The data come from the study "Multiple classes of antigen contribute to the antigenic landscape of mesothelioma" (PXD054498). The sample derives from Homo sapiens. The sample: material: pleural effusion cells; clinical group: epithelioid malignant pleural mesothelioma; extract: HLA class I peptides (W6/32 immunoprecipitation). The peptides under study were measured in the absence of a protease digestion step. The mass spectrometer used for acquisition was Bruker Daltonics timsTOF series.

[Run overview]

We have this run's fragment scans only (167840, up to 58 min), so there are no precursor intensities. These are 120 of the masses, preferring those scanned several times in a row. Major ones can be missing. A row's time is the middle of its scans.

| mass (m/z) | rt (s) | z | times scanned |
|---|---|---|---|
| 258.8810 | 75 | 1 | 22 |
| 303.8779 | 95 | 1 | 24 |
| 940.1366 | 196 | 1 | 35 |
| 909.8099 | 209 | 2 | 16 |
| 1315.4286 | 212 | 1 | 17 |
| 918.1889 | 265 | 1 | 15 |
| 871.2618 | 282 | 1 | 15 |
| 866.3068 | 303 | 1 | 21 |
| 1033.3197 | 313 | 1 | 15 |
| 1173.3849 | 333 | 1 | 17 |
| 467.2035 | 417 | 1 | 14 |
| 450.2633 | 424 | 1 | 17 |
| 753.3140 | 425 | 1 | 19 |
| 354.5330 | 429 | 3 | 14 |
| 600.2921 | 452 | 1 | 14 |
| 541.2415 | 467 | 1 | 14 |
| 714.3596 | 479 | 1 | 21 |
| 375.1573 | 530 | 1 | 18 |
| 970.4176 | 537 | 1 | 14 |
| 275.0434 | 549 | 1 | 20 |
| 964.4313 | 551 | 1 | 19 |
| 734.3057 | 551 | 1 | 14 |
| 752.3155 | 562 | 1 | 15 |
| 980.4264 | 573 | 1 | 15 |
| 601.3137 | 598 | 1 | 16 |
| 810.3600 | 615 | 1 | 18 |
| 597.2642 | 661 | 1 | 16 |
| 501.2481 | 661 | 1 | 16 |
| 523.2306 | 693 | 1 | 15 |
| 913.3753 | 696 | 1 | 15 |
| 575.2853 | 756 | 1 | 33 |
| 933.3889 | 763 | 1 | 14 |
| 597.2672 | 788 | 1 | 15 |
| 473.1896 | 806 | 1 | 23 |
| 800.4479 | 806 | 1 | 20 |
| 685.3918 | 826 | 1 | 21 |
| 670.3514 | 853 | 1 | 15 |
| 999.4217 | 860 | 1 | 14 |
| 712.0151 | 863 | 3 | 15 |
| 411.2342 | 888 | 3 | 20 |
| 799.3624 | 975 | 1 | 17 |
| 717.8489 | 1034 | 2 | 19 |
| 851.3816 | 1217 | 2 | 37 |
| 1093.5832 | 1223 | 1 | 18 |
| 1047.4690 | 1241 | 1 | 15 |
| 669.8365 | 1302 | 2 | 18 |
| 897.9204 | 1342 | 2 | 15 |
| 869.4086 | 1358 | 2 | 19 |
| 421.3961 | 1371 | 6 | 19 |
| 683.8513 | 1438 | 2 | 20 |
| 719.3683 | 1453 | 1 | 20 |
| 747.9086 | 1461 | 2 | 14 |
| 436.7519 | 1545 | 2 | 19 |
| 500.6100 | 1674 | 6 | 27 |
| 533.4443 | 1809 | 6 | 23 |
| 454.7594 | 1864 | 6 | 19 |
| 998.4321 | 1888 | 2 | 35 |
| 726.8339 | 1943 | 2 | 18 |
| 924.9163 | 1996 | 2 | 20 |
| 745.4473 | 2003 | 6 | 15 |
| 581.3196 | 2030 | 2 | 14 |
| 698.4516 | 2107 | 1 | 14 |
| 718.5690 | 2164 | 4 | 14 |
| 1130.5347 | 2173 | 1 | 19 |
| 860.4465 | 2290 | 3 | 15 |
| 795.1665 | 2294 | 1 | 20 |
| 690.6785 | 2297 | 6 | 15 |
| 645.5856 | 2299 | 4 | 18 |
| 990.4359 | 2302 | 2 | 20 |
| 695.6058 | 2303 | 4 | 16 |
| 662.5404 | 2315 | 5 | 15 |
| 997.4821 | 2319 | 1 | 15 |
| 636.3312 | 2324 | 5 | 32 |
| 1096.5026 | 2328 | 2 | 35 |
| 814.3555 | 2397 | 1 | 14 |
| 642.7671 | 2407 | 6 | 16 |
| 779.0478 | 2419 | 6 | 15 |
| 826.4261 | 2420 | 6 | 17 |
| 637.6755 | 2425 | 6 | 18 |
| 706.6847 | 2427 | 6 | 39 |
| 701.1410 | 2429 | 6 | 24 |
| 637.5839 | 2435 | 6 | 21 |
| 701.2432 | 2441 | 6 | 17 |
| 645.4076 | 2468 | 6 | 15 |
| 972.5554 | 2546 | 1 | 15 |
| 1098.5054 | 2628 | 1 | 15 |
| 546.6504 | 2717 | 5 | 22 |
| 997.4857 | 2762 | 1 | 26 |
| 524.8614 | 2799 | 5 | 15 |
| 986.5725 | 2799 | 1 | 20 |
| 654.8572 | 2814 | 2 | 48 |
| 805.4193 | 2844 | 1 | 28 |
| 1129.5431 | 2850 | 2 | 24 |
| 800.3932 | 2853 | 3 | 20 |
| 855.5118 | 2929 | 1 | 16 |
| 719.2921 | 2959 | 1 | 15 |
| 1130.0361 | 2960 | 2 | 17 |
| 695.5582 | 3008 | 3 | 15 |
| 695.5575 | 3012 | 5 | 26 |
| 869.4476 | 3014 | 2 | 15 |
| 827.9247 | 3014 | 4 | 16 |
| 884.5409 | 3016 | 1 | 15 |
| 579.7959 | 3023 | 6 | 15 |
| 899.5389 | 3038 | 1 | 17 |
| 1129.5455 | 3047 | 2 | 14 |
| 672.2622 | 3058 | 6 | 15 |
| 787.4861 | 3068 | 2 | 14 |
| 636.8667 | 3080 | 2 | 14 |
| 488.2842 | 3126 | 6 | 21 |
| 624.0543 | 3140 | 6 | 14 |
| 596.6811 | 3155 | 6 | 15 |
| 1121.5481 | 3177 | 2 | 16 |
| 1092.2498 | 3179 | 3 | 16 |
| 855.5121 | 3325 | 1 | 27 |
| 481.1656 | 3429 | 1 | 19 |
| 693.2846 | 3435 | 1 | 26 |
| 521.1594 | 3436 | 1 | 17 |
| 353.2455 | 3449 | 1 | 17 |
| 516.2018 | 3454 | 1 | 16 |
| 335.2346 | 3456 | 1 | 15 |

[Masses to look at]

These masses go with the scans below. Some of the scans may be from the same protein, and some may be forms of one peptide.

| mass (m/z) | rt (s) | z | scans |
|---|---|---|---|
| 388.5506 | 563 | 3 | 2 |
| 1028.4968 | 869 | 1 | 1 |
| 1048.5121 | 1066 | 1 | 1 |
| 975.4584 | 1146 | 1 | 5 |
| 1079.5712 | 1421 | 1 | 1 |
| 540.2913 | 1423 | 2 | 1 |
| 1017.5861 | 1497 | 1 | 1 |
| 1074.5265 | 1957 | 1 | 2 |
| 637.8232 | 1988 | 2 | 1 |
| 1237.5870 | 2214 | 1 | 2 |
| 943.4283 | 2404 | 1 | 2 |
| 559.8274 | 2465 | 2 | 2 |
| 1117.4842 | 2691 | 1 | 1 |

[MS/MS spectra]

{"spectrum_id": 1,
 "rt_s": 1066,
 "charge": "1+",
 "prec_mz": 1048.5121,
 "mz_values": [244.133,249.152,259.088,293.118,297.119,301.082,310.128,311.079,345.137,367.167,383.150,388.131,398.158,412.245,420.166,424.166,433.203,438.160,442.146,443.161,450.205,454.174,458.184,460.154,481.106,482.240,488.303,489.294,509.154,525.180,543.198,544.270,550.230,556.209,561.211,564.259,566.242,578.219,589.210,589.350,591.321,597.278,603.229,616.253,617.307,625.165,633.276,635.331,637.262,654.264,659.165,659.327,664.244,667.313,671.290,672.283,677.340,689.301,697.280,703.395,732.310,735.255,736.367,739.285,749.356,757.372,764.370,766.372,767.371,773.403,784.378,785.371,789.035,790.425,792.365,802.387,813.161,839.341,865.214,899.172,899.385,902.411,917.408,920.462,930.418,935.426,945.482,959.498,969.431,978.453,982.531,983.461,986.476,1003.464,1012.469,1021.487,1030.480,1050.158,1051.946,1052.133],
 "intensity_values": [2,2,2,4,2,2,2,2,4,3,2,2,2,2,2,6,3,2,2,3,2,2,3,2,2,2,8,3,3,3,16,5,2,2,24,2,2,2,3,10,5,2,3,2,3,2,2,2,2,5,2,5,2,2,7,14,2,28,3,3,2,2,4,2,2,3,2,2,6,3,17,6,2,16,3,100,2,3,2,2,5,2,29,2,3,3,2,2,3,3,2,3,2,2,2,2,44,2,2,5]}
Top candidate: EESNTKIDL [99%]
From: Vigilin (HDLBP, Q00341)
Marked peaks: 259.088: b2, 442.146: b4-18, 460.154: b4, 488.303: y4, 543.198: b5-18, 561.211: b5, 589.350: y5, 671.290: b6-18, 672.283: b6-17, 689.301: b6, 703.395: y6, 773.403: y7-17, 784.378: b7-18, 785.371: b7-17, 790.425: y7, 802.387: b7, 899.385: b8-18, 917.408: b8, 1030.480: prec-18

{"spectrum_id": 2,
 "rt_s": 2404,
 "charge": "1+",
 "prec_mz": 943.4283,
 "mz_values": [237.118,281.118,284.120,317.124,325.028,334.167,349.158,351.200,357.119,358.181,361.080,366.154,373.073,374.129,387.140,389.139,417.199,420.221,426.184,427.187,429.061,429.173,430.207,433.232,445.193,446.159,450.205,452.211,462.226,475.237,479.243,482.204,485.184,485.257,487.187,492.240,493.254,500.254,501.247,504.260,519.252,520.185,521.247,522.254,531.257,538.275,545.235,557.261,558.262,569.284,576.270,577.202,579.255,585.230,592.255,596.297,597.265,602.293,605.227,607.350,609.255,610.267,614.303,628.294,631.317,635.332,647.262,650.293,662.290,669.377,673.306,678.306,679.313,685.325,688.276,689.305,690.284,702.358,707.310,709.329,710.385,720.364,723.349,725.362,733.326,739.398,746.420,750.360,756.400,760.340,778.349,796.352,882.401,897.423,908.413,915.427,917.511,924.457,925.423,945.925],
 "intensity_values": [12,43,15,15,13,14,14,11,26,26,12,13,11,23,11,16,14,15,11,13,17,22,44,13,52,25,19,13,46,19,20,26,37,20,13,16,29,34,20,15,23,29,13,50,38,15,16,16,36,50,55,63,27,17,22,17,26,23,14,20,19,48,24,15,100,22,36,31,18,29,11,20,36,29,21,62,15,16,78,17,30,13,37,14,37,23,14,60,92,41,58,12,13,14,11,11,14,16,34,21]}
Top candidate: YGLQGGMAF [99%]
From: Atlastin-3 (ATL3, Q6DD88)
Marked peaks: 237.118: y2, 317.124: int. GGMA, 334.167: b3, 445.193: b4-17, 462.226: b4, 482.204: y5, 501.247: b5-18, 519.252: b5, 558.262: b6-18, 576.270: b6, 610.267: y6, 679.313: a7, 689.305: b7-18, 690.284: b7-17, 707.310: b7, 723.349: y7, 750.360: a8, 760.340: b8-18, 778.349: b8, 925.423: prec-18

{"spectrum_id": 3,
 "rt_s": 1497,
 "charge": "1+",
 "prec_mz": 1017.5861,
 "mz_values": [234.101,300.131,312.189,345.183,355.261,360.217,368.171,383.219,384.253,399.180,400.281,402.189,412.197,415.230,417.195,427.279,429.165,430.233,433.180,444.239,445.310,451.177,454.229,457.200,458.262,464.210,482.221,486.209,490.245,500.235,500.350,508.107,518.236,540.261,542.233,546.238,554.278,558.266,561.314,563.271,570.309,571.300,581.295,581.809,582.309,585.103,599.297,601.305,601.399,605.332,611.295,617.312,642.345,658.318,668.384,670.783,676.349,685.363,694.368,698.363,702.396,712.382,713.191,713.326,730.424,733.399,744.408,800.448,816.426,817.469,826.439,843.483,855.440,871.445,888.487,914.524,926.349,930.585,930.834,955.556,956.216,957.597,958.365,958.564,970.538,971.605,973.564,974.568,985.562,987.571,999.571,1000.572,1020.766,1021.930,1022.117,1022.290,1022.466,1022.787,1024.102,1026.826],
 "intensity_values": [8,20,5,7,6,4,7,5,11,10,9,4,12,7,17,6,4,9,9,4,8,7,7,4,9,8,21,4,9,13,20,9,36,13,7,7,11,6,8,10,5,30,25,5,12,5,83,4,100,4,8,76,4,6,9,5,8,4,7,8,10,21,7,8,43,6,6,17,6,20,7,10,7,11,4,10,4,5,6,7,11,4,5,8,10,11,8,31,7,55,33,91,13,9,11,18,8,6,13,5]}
Top candidate: SISETVILR [99%]
From: Vigilin (HDLBP, Q00341)
Marked peaks: 399.180: b4-18, 417.195: b4, 490.245: a5, 500.235: b5-18, 500.350: y4, 518.236: b5, 599.297: b6-18, 601.399: y5, 617.312: b6, 712.382: b7-18, 730.424: y6, 800.448: y7-17, 817.469: y7, 843.483: b8, 999.571: prec-18, 1000.572: prec-17

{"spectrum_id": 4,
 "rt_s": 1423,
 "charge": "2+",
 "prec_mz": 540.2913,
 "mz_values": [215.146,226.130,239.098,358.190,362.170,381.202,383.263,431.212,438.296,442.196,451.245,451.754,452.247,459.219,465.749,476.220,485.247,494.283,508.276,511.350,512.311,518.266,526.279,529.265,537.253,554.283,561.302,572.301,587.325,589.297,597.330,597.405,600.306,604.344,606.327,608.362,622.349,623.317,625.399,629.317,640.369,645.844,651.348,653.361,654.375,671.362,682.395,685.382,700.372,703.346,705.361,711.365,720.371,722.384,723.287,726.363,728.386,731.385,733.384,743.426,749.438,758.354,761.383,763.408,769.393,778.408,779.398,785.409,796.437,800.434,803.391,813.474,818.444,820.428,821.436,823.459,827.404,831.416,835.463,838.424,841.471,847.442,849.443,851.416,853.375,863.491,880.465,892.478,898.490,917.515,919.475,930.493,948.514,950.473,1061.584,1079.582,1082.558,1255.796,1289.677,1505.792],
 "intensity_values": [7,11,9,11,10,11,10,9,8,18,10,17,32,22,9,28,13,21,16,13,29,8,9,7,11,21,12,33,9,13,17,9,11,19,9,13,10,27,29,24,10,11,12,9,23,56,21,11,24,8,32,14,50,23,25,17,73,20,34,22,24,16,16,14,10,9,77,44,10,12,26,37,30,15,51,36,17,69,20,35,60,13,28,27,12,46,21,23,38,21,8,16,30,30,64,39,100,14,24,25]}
Top candidate: SENKIVGIGY [99%]
From: Deoxycytidylate deaminase (DCTD, P32321)
Marked peaks: 239.098: y2, 383.263: int. IVGI, 442.196: b4-17, 459.219: b4, 508.276: y5, 554.283: b5-18, 572.301: b5, 653.361: b6-18, 671.362: b6, 711.365: b7-17, 728.386: b7, 749.438: y7, 813.474: a8, 823.459: b8-18, 841.471: b8, 863.491: y8, 880.465: b9-18, 898.490: b9

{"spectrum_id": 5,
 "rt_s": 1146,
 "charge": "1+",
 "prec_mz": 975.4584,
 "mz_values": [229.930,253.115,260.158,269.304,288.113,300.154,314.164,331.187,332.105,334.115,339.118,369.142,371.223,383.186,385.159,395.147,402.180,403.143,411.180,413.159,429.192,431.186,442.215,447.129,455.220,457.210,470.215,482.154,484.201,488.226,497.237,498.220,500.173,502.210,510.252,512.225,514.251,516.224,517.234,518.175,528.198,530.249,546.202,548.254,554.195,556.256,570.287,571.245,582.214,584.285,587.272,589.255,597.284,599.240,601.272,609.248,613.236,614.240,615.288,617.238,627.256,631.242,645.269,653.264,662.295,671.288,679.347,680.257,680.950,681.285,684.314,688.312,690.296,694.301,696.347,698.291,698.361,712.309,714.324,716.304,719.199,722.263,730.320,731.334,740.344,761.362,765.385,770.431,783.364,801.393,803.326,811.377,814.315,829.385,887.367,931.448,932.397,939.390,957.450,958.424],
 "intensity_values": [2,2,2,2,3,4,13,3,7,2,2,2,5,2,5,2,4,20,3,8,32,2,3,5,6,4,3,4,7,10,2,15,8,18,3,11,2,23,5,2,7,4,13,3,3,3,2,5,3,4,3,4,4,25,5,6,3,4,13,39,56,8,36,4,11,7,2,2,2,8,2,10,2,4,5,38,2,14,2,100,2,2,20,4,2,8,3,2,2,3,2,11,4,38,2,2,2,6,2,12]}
Top candidate: DVVDSEALQ [99%]
From: Vigilin (HDLBP, Q00341)
Marked peaks: 260.158: y2, 288.113: int. SEA, 314.164: b3, 331.187: y3, 332.105: int. DSE, 403.143: int. DSEA, 411.180: b4-18, 429.192: b4, 442.215: y4-18, 488.226: a5, 498.220: b5-18, 516.224: b5, 517.234: b5 13C, 530.249: y5-17, 627.256: b6-18, 645.269: b6, 662.295: y6, 688.312: a7, 698.291: b7-18, 716.304: b7, 761.362: y7, 801.393: a8, 811.377: b8-18, 829.385: b8, 957.450: prec-18, 958.424: prec-17

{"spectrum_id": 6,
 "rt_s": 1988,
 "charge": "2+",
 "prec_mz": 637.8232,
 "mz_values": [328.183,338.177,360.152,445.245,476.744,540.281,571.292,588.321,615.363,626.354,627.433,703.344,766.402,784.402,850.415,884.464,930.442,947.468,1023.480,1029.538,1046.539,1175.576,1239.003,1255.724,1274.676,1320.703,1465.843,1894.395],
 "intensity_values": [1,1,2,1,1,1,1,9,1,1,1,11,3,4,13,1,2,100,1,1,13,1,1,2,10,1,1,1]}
Top candidate: VEVPFDLHRY [99%]
From: Vigilin (HDLBP, Q00341)
Marked peaks: 328.183: b3, 338.177: y2, 360.152: int. PFD, 571.292: y4-17, 588.321: y4, 703.344: y5, 766.402: int. PFDLHR, 850.415: y6, 930.442: y7-17, 947.468: y7, 1046.539: y8, 1175.576: y9

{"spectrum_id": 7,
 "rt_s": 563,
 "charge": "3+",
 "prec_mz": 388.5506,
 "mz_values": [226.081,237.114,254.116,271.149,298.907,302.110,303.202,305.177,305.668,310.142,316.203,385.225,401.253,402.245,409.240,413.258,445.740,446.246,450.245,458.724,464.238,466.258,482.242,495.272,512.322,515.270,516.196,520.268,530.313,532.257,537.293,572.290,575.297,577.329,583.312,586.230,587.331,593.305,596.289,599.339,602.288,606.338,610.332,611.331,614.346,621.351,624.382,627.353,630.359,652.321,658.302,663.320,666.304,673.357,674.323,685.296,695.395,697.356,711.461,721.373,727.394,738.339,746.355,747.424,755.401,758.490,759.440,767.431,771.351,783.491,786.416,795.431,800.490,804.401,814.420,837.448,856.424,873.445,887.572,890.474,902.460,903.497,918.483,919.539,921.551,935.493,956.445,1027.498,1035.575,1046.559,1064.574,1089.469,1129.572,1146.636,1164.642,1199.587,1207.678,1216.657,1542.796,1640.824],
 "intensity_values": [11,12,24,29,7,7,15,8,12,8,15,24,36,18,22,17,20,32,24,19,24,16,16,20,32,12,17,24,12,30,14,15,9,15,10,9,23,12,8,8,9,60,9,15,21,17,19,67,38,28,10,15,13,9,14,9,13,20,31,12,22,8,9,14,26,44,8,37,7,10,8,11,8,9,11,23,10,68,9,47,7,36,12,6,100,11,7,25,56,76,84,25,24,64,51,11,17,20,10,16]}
Top candidate: NRIKDQYKV [90%]
From: Vigilin (HDLBP, Q00341)
Marked peaks: 254.116: b2-17, 271.149: b2, 305.177: b5-18^2, 305.668: b5-17^2, 409.240: y3, 512.322: b4, 515.270: b8-17^2, 520.268: y4-17, 537.293: y4, 610.332: b5-17, 627.353: b5, 652.321: y5, 755.401: b6, 890.474: a7, 918.483: b7, 1046.559: b8

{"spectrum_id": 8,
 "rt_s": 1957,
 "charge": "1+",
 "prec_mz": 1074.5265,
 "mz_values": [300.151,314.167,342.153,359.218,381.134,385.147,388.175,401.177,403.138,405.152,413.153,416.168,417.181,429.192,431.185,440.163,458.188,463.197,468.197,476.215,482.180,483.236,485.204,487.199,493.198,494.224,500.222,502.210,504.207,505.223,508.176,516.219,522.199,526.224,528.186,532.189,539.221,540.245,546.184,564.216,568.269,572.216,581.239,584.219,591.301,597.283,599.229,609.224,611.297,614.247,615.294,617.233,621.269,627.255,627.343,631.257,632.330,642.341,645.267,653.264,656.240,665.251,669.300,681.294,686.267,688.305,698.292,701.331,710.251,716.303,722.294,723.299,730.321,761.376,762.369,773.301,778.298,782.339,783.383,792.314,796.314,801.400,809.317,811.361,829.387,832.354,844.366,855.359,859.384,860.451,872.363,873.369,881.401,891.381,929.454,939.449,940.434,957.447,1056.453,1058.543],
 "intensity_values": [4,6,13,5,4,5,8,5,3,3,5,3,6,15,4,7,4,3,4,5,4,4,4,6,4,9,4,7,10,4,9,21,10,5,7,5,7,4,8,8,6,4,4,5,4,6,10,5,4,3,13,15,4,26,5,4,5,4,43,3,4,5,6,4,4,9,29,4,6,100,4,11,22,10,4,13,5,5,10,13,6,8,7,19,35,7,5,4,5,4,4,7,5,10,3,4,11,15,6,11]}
Against scan 5, the neutral mass is about 99.07 Da heavier. The peaks in common include scan 5's b3, b4, b5, b6, b7 and b8. Shifted by that mass: that scan's y2 to 359.218 (y3 here), y6 to 761.376 (y7 here).
Top candidate: DVVDSEALQV [99%]
From: Vigilin (HDLBP, Q00341)
Marked peaks: 314.167: b3, 359.218: y3, 403.138: int. DSEA, 429.192: b4, 516.219: b5, 627.255: b6-18, 645.267: b6, 688.305: a7, 698.292: b7-18, 716.303: b7, 761.376: y7, 762.369: y7 13C, 801.400: a8, 811.361: b8-18, 829.387: b8, 860.451: y8, 929.454: a9, 939.449: b9-18, 940.434: b9-17, 957.447: b9

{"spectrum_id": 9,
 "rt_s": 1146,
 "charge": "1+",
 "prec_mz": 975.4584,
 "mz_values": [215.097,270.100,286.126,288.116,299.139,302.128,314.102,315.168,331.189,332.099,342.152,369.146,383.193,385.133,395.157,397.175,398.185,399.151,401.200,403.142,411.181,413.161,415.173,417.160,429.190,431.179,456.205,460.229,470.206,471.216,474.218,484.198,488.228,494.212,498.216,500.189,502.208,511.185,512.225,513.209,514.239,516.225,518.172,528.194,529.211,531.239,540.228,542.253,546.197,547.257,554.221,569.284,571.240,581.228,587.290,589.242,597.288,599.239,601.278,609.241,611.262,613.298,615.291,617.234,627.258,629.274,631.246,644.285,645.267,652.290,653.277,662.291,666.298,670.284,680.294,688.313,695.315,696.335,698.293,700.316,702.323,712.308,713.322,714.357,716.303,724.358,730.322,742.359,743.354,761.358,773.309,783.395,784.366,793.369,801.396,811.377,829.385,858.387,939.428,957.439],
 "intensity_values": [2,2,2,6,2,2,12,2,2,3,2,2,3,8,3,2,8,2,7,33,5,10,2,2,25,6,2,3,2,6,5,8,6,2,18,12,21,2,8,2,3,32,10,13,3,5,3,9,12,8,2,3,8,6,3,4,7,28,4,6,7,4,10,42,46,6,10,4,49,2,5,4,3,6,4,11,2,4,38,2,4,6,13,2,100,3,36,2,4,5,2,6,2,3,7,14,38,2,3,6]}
The same precursor as scan 5 and at about the same time. Shared peaks include that scan's b4, b5, b6, b7, b8, y3, y6 and y7.
Top candidate: DVVDSEALQ [99%]
From: Vigilin (HDLBP, Q00341)
Marked peaks: 215.097: b2, 270.100: int. SEA-18, 288.116: int. SEA, 302.128: int. VDS, 331.189: y3, 332.099: int. DSE, 401.200: a4, 403.142: int. DSEA, 411.181: b4-18, 429.190: b4, 431.179: int. VDSE, 460.229: y4, 488.228: a5, 498.216: b5-18, 516.225: b5, 547.257: y5, 627.258: b6-18, 644.285: y6-18, 645.267: b6, 662.291: y6, 688.313: a7, 698.293: b7-18, 716.303: b7, 743.354: y7-18, 761.358: y7, 801.396: a8, 811.377: b8-18, 829.385: b8, 957.439: prec-18

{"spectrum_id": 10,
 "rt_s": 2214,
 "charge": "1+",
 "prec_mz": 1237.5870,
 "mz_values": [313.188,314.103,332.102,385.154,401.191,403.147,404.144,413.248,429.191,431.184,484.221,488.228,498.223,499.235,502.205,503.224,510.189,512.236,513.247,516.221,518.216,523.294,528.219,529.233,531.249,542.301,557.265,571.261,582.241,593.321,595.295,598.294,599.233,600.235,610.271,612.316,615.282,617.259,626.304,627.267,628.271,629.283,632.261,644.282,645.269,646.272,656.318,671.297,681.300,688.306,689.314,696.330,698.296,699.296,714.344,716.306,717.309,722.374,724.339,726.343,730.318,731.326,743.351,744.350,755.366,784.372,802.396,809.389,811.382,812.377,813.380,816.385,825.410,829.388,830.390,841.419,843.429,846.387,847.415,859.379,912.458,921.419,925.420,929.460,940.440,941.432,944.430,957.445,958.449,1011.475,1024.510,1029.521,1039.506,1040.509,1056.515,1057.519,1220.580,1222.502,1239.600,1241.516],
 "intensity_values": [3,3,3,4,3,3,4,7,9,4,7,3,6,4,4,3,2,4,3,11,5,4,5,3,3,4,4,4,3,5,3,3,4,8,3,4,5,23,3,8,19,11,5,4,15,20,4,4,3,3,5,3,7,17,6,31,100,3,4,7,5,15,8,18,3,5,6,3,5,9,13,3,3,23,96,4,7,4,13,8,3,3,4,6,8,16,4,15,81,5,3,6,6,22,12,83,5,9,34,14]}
Against scan 8, this peptide measures about 163.06 Da heavier. Shared peaks include that scan's b4, b5, b6, b7, b8 and b9.
Top candidate: DVVDSEALQVY [99%]
From: Vigilin (HDLBP, Q00341)
Marked peaks: 429.191: b4, 488.228: a5, 498.223: b5-18, 499.235: b5-18 13C, 516.221: b5, 593.321: y5, 627.267: b6-18, 645.269: b6, 688.306: a7, 698.296: b7-18, 716.306: b7, 722.374: y6, 809.389: y7, 811.382: b8-18, 829.388: b8, 929.460: a9, 940.440: b9-17, 957.445: b9, 1039.506: b10-17, 1056.515: b10, 1220.580: prec-17

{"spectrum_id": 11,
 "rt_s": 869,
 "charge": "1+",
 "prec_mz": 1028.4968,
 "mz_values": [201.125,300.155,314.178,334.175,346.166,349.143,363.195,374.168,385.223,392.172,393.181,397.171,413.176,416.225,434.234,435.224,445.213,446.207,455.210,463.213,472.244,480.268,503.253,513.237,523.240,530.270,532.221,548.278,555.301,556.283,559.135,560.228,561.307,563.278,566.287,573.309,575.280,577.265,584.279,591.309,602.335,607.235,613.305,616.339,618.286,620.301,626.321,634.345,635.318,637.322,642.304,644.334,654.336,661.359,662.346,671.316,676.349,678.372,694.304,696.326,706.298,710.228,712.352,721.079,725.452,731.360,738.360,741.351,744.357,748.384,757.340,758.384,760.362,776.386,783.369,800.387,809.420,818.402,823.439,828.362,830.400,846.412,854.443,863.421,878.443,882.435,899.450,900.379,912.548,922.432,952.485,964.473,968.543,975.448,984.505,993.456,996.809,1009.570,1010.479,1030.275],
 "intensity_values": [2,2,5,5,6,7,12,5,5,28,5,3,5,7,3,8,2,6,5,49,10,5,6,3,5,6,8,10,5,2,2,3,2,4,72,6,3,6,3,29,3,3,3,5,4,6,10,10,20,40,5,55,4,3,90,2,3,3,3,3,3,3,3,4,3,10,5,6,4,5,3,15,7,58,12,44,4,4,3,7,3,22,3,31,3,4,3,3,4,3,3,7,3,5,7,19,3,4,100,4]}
Top candidate: EVYAKANSF [99%]
From: Vigilin (HDLBP, Q00341)
Marked peaks: 201.125: a2, 314.178: int. KAN, 334.175: int. VYA, 349.143: y3-18, 363.195: int. YAK, 392.172: b3, 393.181: b3 13C, 434.234: int. YAKA, 435.224: a4, 463.213: b4, 548.278: y5-18, 566.287: y5, 591.309: b5, 620.301: y6-17, 634.345: a6, 637.322: y6, 644.334: b6-18, 662.346: b6, 748.384: a7, 758.384: b7-18, 776.386: b7, 783.369: y7-17, 800.387: y7, 863.421: b8, 882.435: y8-17, 899.450: y8, 1010.479: prec-18

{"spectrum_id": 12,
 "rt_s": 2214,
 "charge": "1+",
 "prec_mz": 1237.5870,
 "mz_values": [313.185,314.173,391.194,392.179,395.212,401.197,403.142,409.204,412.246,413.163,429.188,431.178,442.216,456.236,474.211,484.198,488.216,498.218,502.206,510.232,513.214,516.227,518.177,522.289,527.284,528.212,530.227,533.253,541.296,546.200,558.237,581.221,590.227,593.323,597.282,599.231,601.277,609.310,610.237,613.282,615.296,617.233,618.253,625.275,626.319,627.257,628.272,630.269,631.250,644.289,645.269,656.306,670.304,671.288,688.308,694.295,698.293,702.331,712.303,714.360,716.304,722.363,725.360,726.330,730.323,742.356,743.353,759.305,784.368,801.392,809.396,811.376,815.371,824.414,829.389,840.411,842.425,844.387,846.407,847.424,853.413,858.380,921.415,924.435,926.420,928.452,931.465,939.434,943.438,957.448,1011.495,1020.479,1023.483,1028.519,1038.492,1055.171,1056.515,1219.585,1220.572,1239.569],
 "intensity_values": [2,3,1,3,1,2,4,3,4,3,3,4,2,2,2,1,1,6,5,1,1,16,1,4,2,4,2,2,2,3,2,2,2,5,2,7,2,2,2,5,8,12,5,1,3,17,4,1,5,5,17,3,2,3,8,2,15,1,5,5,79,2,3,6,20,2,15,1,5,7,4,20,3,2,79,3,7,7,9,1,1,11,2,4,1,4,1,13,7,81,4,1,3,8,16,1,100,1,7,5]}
Same precursor as scan 10 and at about the same time. The peaks in common include that scan's b6, b7, b8, b9, b10, y5, y6 and y7.
Top candidate: DVVDSEALQVY [99%]
From: Vigilin (HDLBP, Q00341)
Marked peaks: 313.185: int. ALQ, 314.173: b3, 391.194: y3-18, 401.197: a4, 403.142: int. DSEA, 409.204: y3, 412.246: int. ALQV, 429.188: b4, 431.178: int. VDSE, 498.218: b5-18, 516.227: b5, 522.289: y4, 593.323: y5, 627.257: b6-18, 645.269: b6, 688.308: a7, 698.293: b7-18, 716.304: b7, 722.363: y6, 801.392: a8, 809.396: y7, 811.376: b8-18, 829.389: b8, 924.435: y8, 939.434: b9-18, 957.448: b9, 1023.483: y9, 1028.519: a10, 1038.492: b10-18, 1056.515: b10, 1219.585: prec-18, 1220.572: prec-17

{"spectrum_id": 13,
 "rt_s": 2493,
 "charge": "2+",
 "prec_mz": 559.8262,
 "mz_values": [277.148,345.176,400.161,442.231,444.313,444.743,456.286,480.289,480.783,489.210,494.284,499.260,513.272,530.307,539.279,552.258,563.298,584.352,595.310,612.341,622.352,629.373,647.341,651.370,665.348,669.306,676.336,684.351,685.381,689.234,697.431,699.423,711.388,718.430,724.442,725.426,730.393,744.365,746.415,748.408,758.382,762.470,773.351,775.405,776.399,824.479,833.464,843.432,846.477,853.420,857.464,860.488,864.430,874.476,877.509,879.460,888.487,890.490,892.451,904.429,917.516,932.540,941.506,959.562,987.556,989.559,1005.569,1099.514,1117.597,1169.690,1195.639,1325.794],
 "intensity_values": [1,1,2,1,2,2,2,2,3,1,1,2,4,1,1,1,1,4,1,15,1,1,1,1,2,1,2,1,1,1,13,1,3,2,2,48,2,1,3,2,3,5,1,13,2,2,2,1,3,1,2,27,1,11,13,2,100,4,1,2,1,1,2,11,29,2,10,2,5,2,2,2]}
Top candidate: IQDRVLYVL [99%]
From: Acyl carrier protein, mitochondrial (NDUFAB1, O14561)
Marked peaks: 277.148: int. LY, 444.743: b7^2, 494.284: b8^2, 499.260: int. QDRV, 513.272: b4, 584.352: a5, 595.310: b5-17, 612.341: b5, 697.431: a6, 725.426: b6, 762.470: y6, 860.488: y7-17, 877.509: y7, 888.487: b7, 959.562: a8, 987.556: b8, 1005.569: y8

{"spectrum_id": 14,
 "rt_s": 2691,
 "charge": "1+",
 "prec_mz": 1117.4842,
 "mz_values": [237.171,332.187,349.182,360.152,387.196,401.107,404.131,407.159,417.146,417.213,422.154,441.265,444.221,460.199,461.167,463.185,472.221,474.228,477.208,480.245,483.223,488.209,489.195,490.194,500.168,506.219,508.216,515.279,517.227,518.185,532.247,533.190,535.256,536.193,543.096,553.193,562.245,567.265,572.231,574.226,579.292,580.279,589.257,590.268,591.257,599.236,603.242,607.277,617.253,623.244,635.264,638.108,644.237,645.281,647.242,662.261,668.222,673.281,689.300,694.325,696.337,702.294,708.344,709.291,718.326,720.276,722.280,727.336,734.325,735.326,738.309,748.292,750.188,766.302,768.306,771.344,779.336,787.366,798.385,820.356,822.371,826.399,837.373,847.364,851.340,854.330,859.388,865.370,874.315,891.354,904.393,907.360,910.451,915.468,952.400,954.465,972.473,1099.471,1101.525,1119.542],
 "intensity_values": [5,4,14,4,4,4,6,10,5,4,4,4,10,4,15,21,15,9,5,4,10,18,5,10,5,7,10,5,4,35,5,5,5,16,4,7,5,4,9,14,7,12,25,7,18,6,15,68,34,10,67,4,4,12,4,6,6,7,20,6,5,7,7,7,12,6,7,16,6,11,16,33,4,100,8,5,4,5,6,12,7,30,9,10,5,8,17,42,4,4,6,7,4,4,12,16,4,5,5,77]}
Top candidate: EEYGGVMVSF [99%]
From: Vigilin (HDLBP, Q00341)
Marked peaks: 407.159: int. EYGG, 417.213: int. VMVS, 422.154: b3, 483.223: y4, 518.185: b5-18, 536.193: b5, 607.277: a6, 617.253: b6-18, 635.264: b6, 696.337: y7, 738.309: a7, 748.292: b7-18, 766.302: b7, 837.373: a8, 847.364: b8-18, 859.388: y8, 865.370: b8, 952.400: b9, 1099.471: prec-18

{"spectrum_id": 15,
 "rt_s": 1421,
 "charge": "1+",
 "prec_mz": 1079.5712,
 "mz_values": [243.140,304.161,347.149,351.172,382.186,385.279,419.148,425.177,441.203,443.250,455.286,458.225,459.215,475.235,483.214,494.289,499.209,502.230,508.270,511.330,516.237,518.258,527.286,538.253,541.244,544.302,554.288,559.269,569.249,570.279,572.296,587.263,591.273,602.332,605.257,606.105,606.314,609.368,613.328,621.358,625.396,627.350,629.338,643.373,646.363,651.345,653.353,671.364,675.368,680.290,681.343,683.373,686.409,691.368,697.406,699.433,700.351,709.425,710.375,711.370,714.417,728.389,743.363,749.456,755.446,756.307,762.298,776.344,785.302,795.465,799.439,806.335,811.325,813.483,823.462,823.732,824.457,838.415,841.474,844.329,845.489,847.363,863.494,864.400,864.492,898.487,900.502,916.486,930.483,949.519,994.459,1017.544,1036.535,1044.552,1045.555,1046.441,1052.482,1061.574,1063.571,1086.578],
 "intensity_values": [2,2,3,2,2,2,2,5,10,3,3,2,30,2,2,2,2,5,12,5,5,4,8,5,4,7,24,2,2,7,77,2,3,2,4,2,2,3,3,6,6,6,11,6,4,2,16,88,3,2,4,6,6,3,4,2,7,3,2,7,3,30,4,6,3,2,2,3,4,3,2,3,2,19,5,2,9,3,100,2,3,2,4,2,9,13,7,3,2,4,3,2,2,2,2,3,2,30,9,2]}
The same neutral mass as scan 4, at another charge and at about the same time. Shared peaks include that scan's b4, b5, b6, b7, b8, b9, y5 and y8.
Top candidate: SENKIVGIGY [99%]
From: Deoxycytidylate deaminase (DCTD, P32321)
Marked peaks: 243.140: int. NK, 459.215: b4, 508.270: y5, 544.302: a5, 554.288: b5-18, 572.296: b5, 621.358: y6, 643.373: a6, 653.353: b6-18, 671.364: b6, 710.375: b7-18, 711.370: b7-17, 728.389: b7, 749.456: y7, 813.483: a8, 823.462: b8-18, 824.457: b8-17, 841.474: b8, 863.494: y8, 898.487: b9, 1061.574: prec-18

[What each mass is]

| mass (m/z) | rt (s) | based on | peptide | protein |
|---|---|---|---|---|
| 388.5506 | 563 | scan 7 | NRIKDQYKV | HDLBP |
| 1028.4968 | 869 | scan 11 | EVYAKANSF | HDLBP |
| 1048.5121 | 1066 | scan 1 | EESNTKIDL | HDLBP |
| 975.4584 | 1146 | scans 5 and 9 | DVVDSEALQ | HDLBP |
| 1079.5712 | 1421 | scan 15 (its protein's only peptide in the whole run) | SENKIVGIGY | DCTD (rests on one peptide) |
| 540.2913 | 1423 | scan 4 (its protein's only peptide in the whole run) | SENKIVGIGY | DCTD (rests on one peptide) |
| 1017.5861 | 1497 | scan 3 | SISETVILR | HDLBP |
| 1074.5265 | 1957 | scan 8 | DVVDSEALQV | HDLBP |
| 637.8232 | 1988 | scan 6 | VEVPFDLHRY | HDLBP |
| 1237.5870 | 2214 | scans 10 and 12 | DVVDSEALQVY | HDLBP |
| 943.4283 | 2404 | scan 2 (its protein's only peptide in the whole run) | YGLQGGMAF | ATL3 (rests on one peptide) |
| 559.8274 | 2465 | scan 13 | IQDRVLYVL | NDUFAB1 |
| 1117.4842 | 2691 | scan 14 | EEYGGVMVSF | HDLBP |

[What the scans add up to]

- Scans 1, 3, 5, 6, 7, 8, 9, 10, 11, 12 and 14: 9 peptides of Vigilin (HDLBP, Q00341). These scans cover residues 336-344, 356-364, 459-467, 609-617, 828-837, 977-986 and 1200-1210 of its 1268 residues.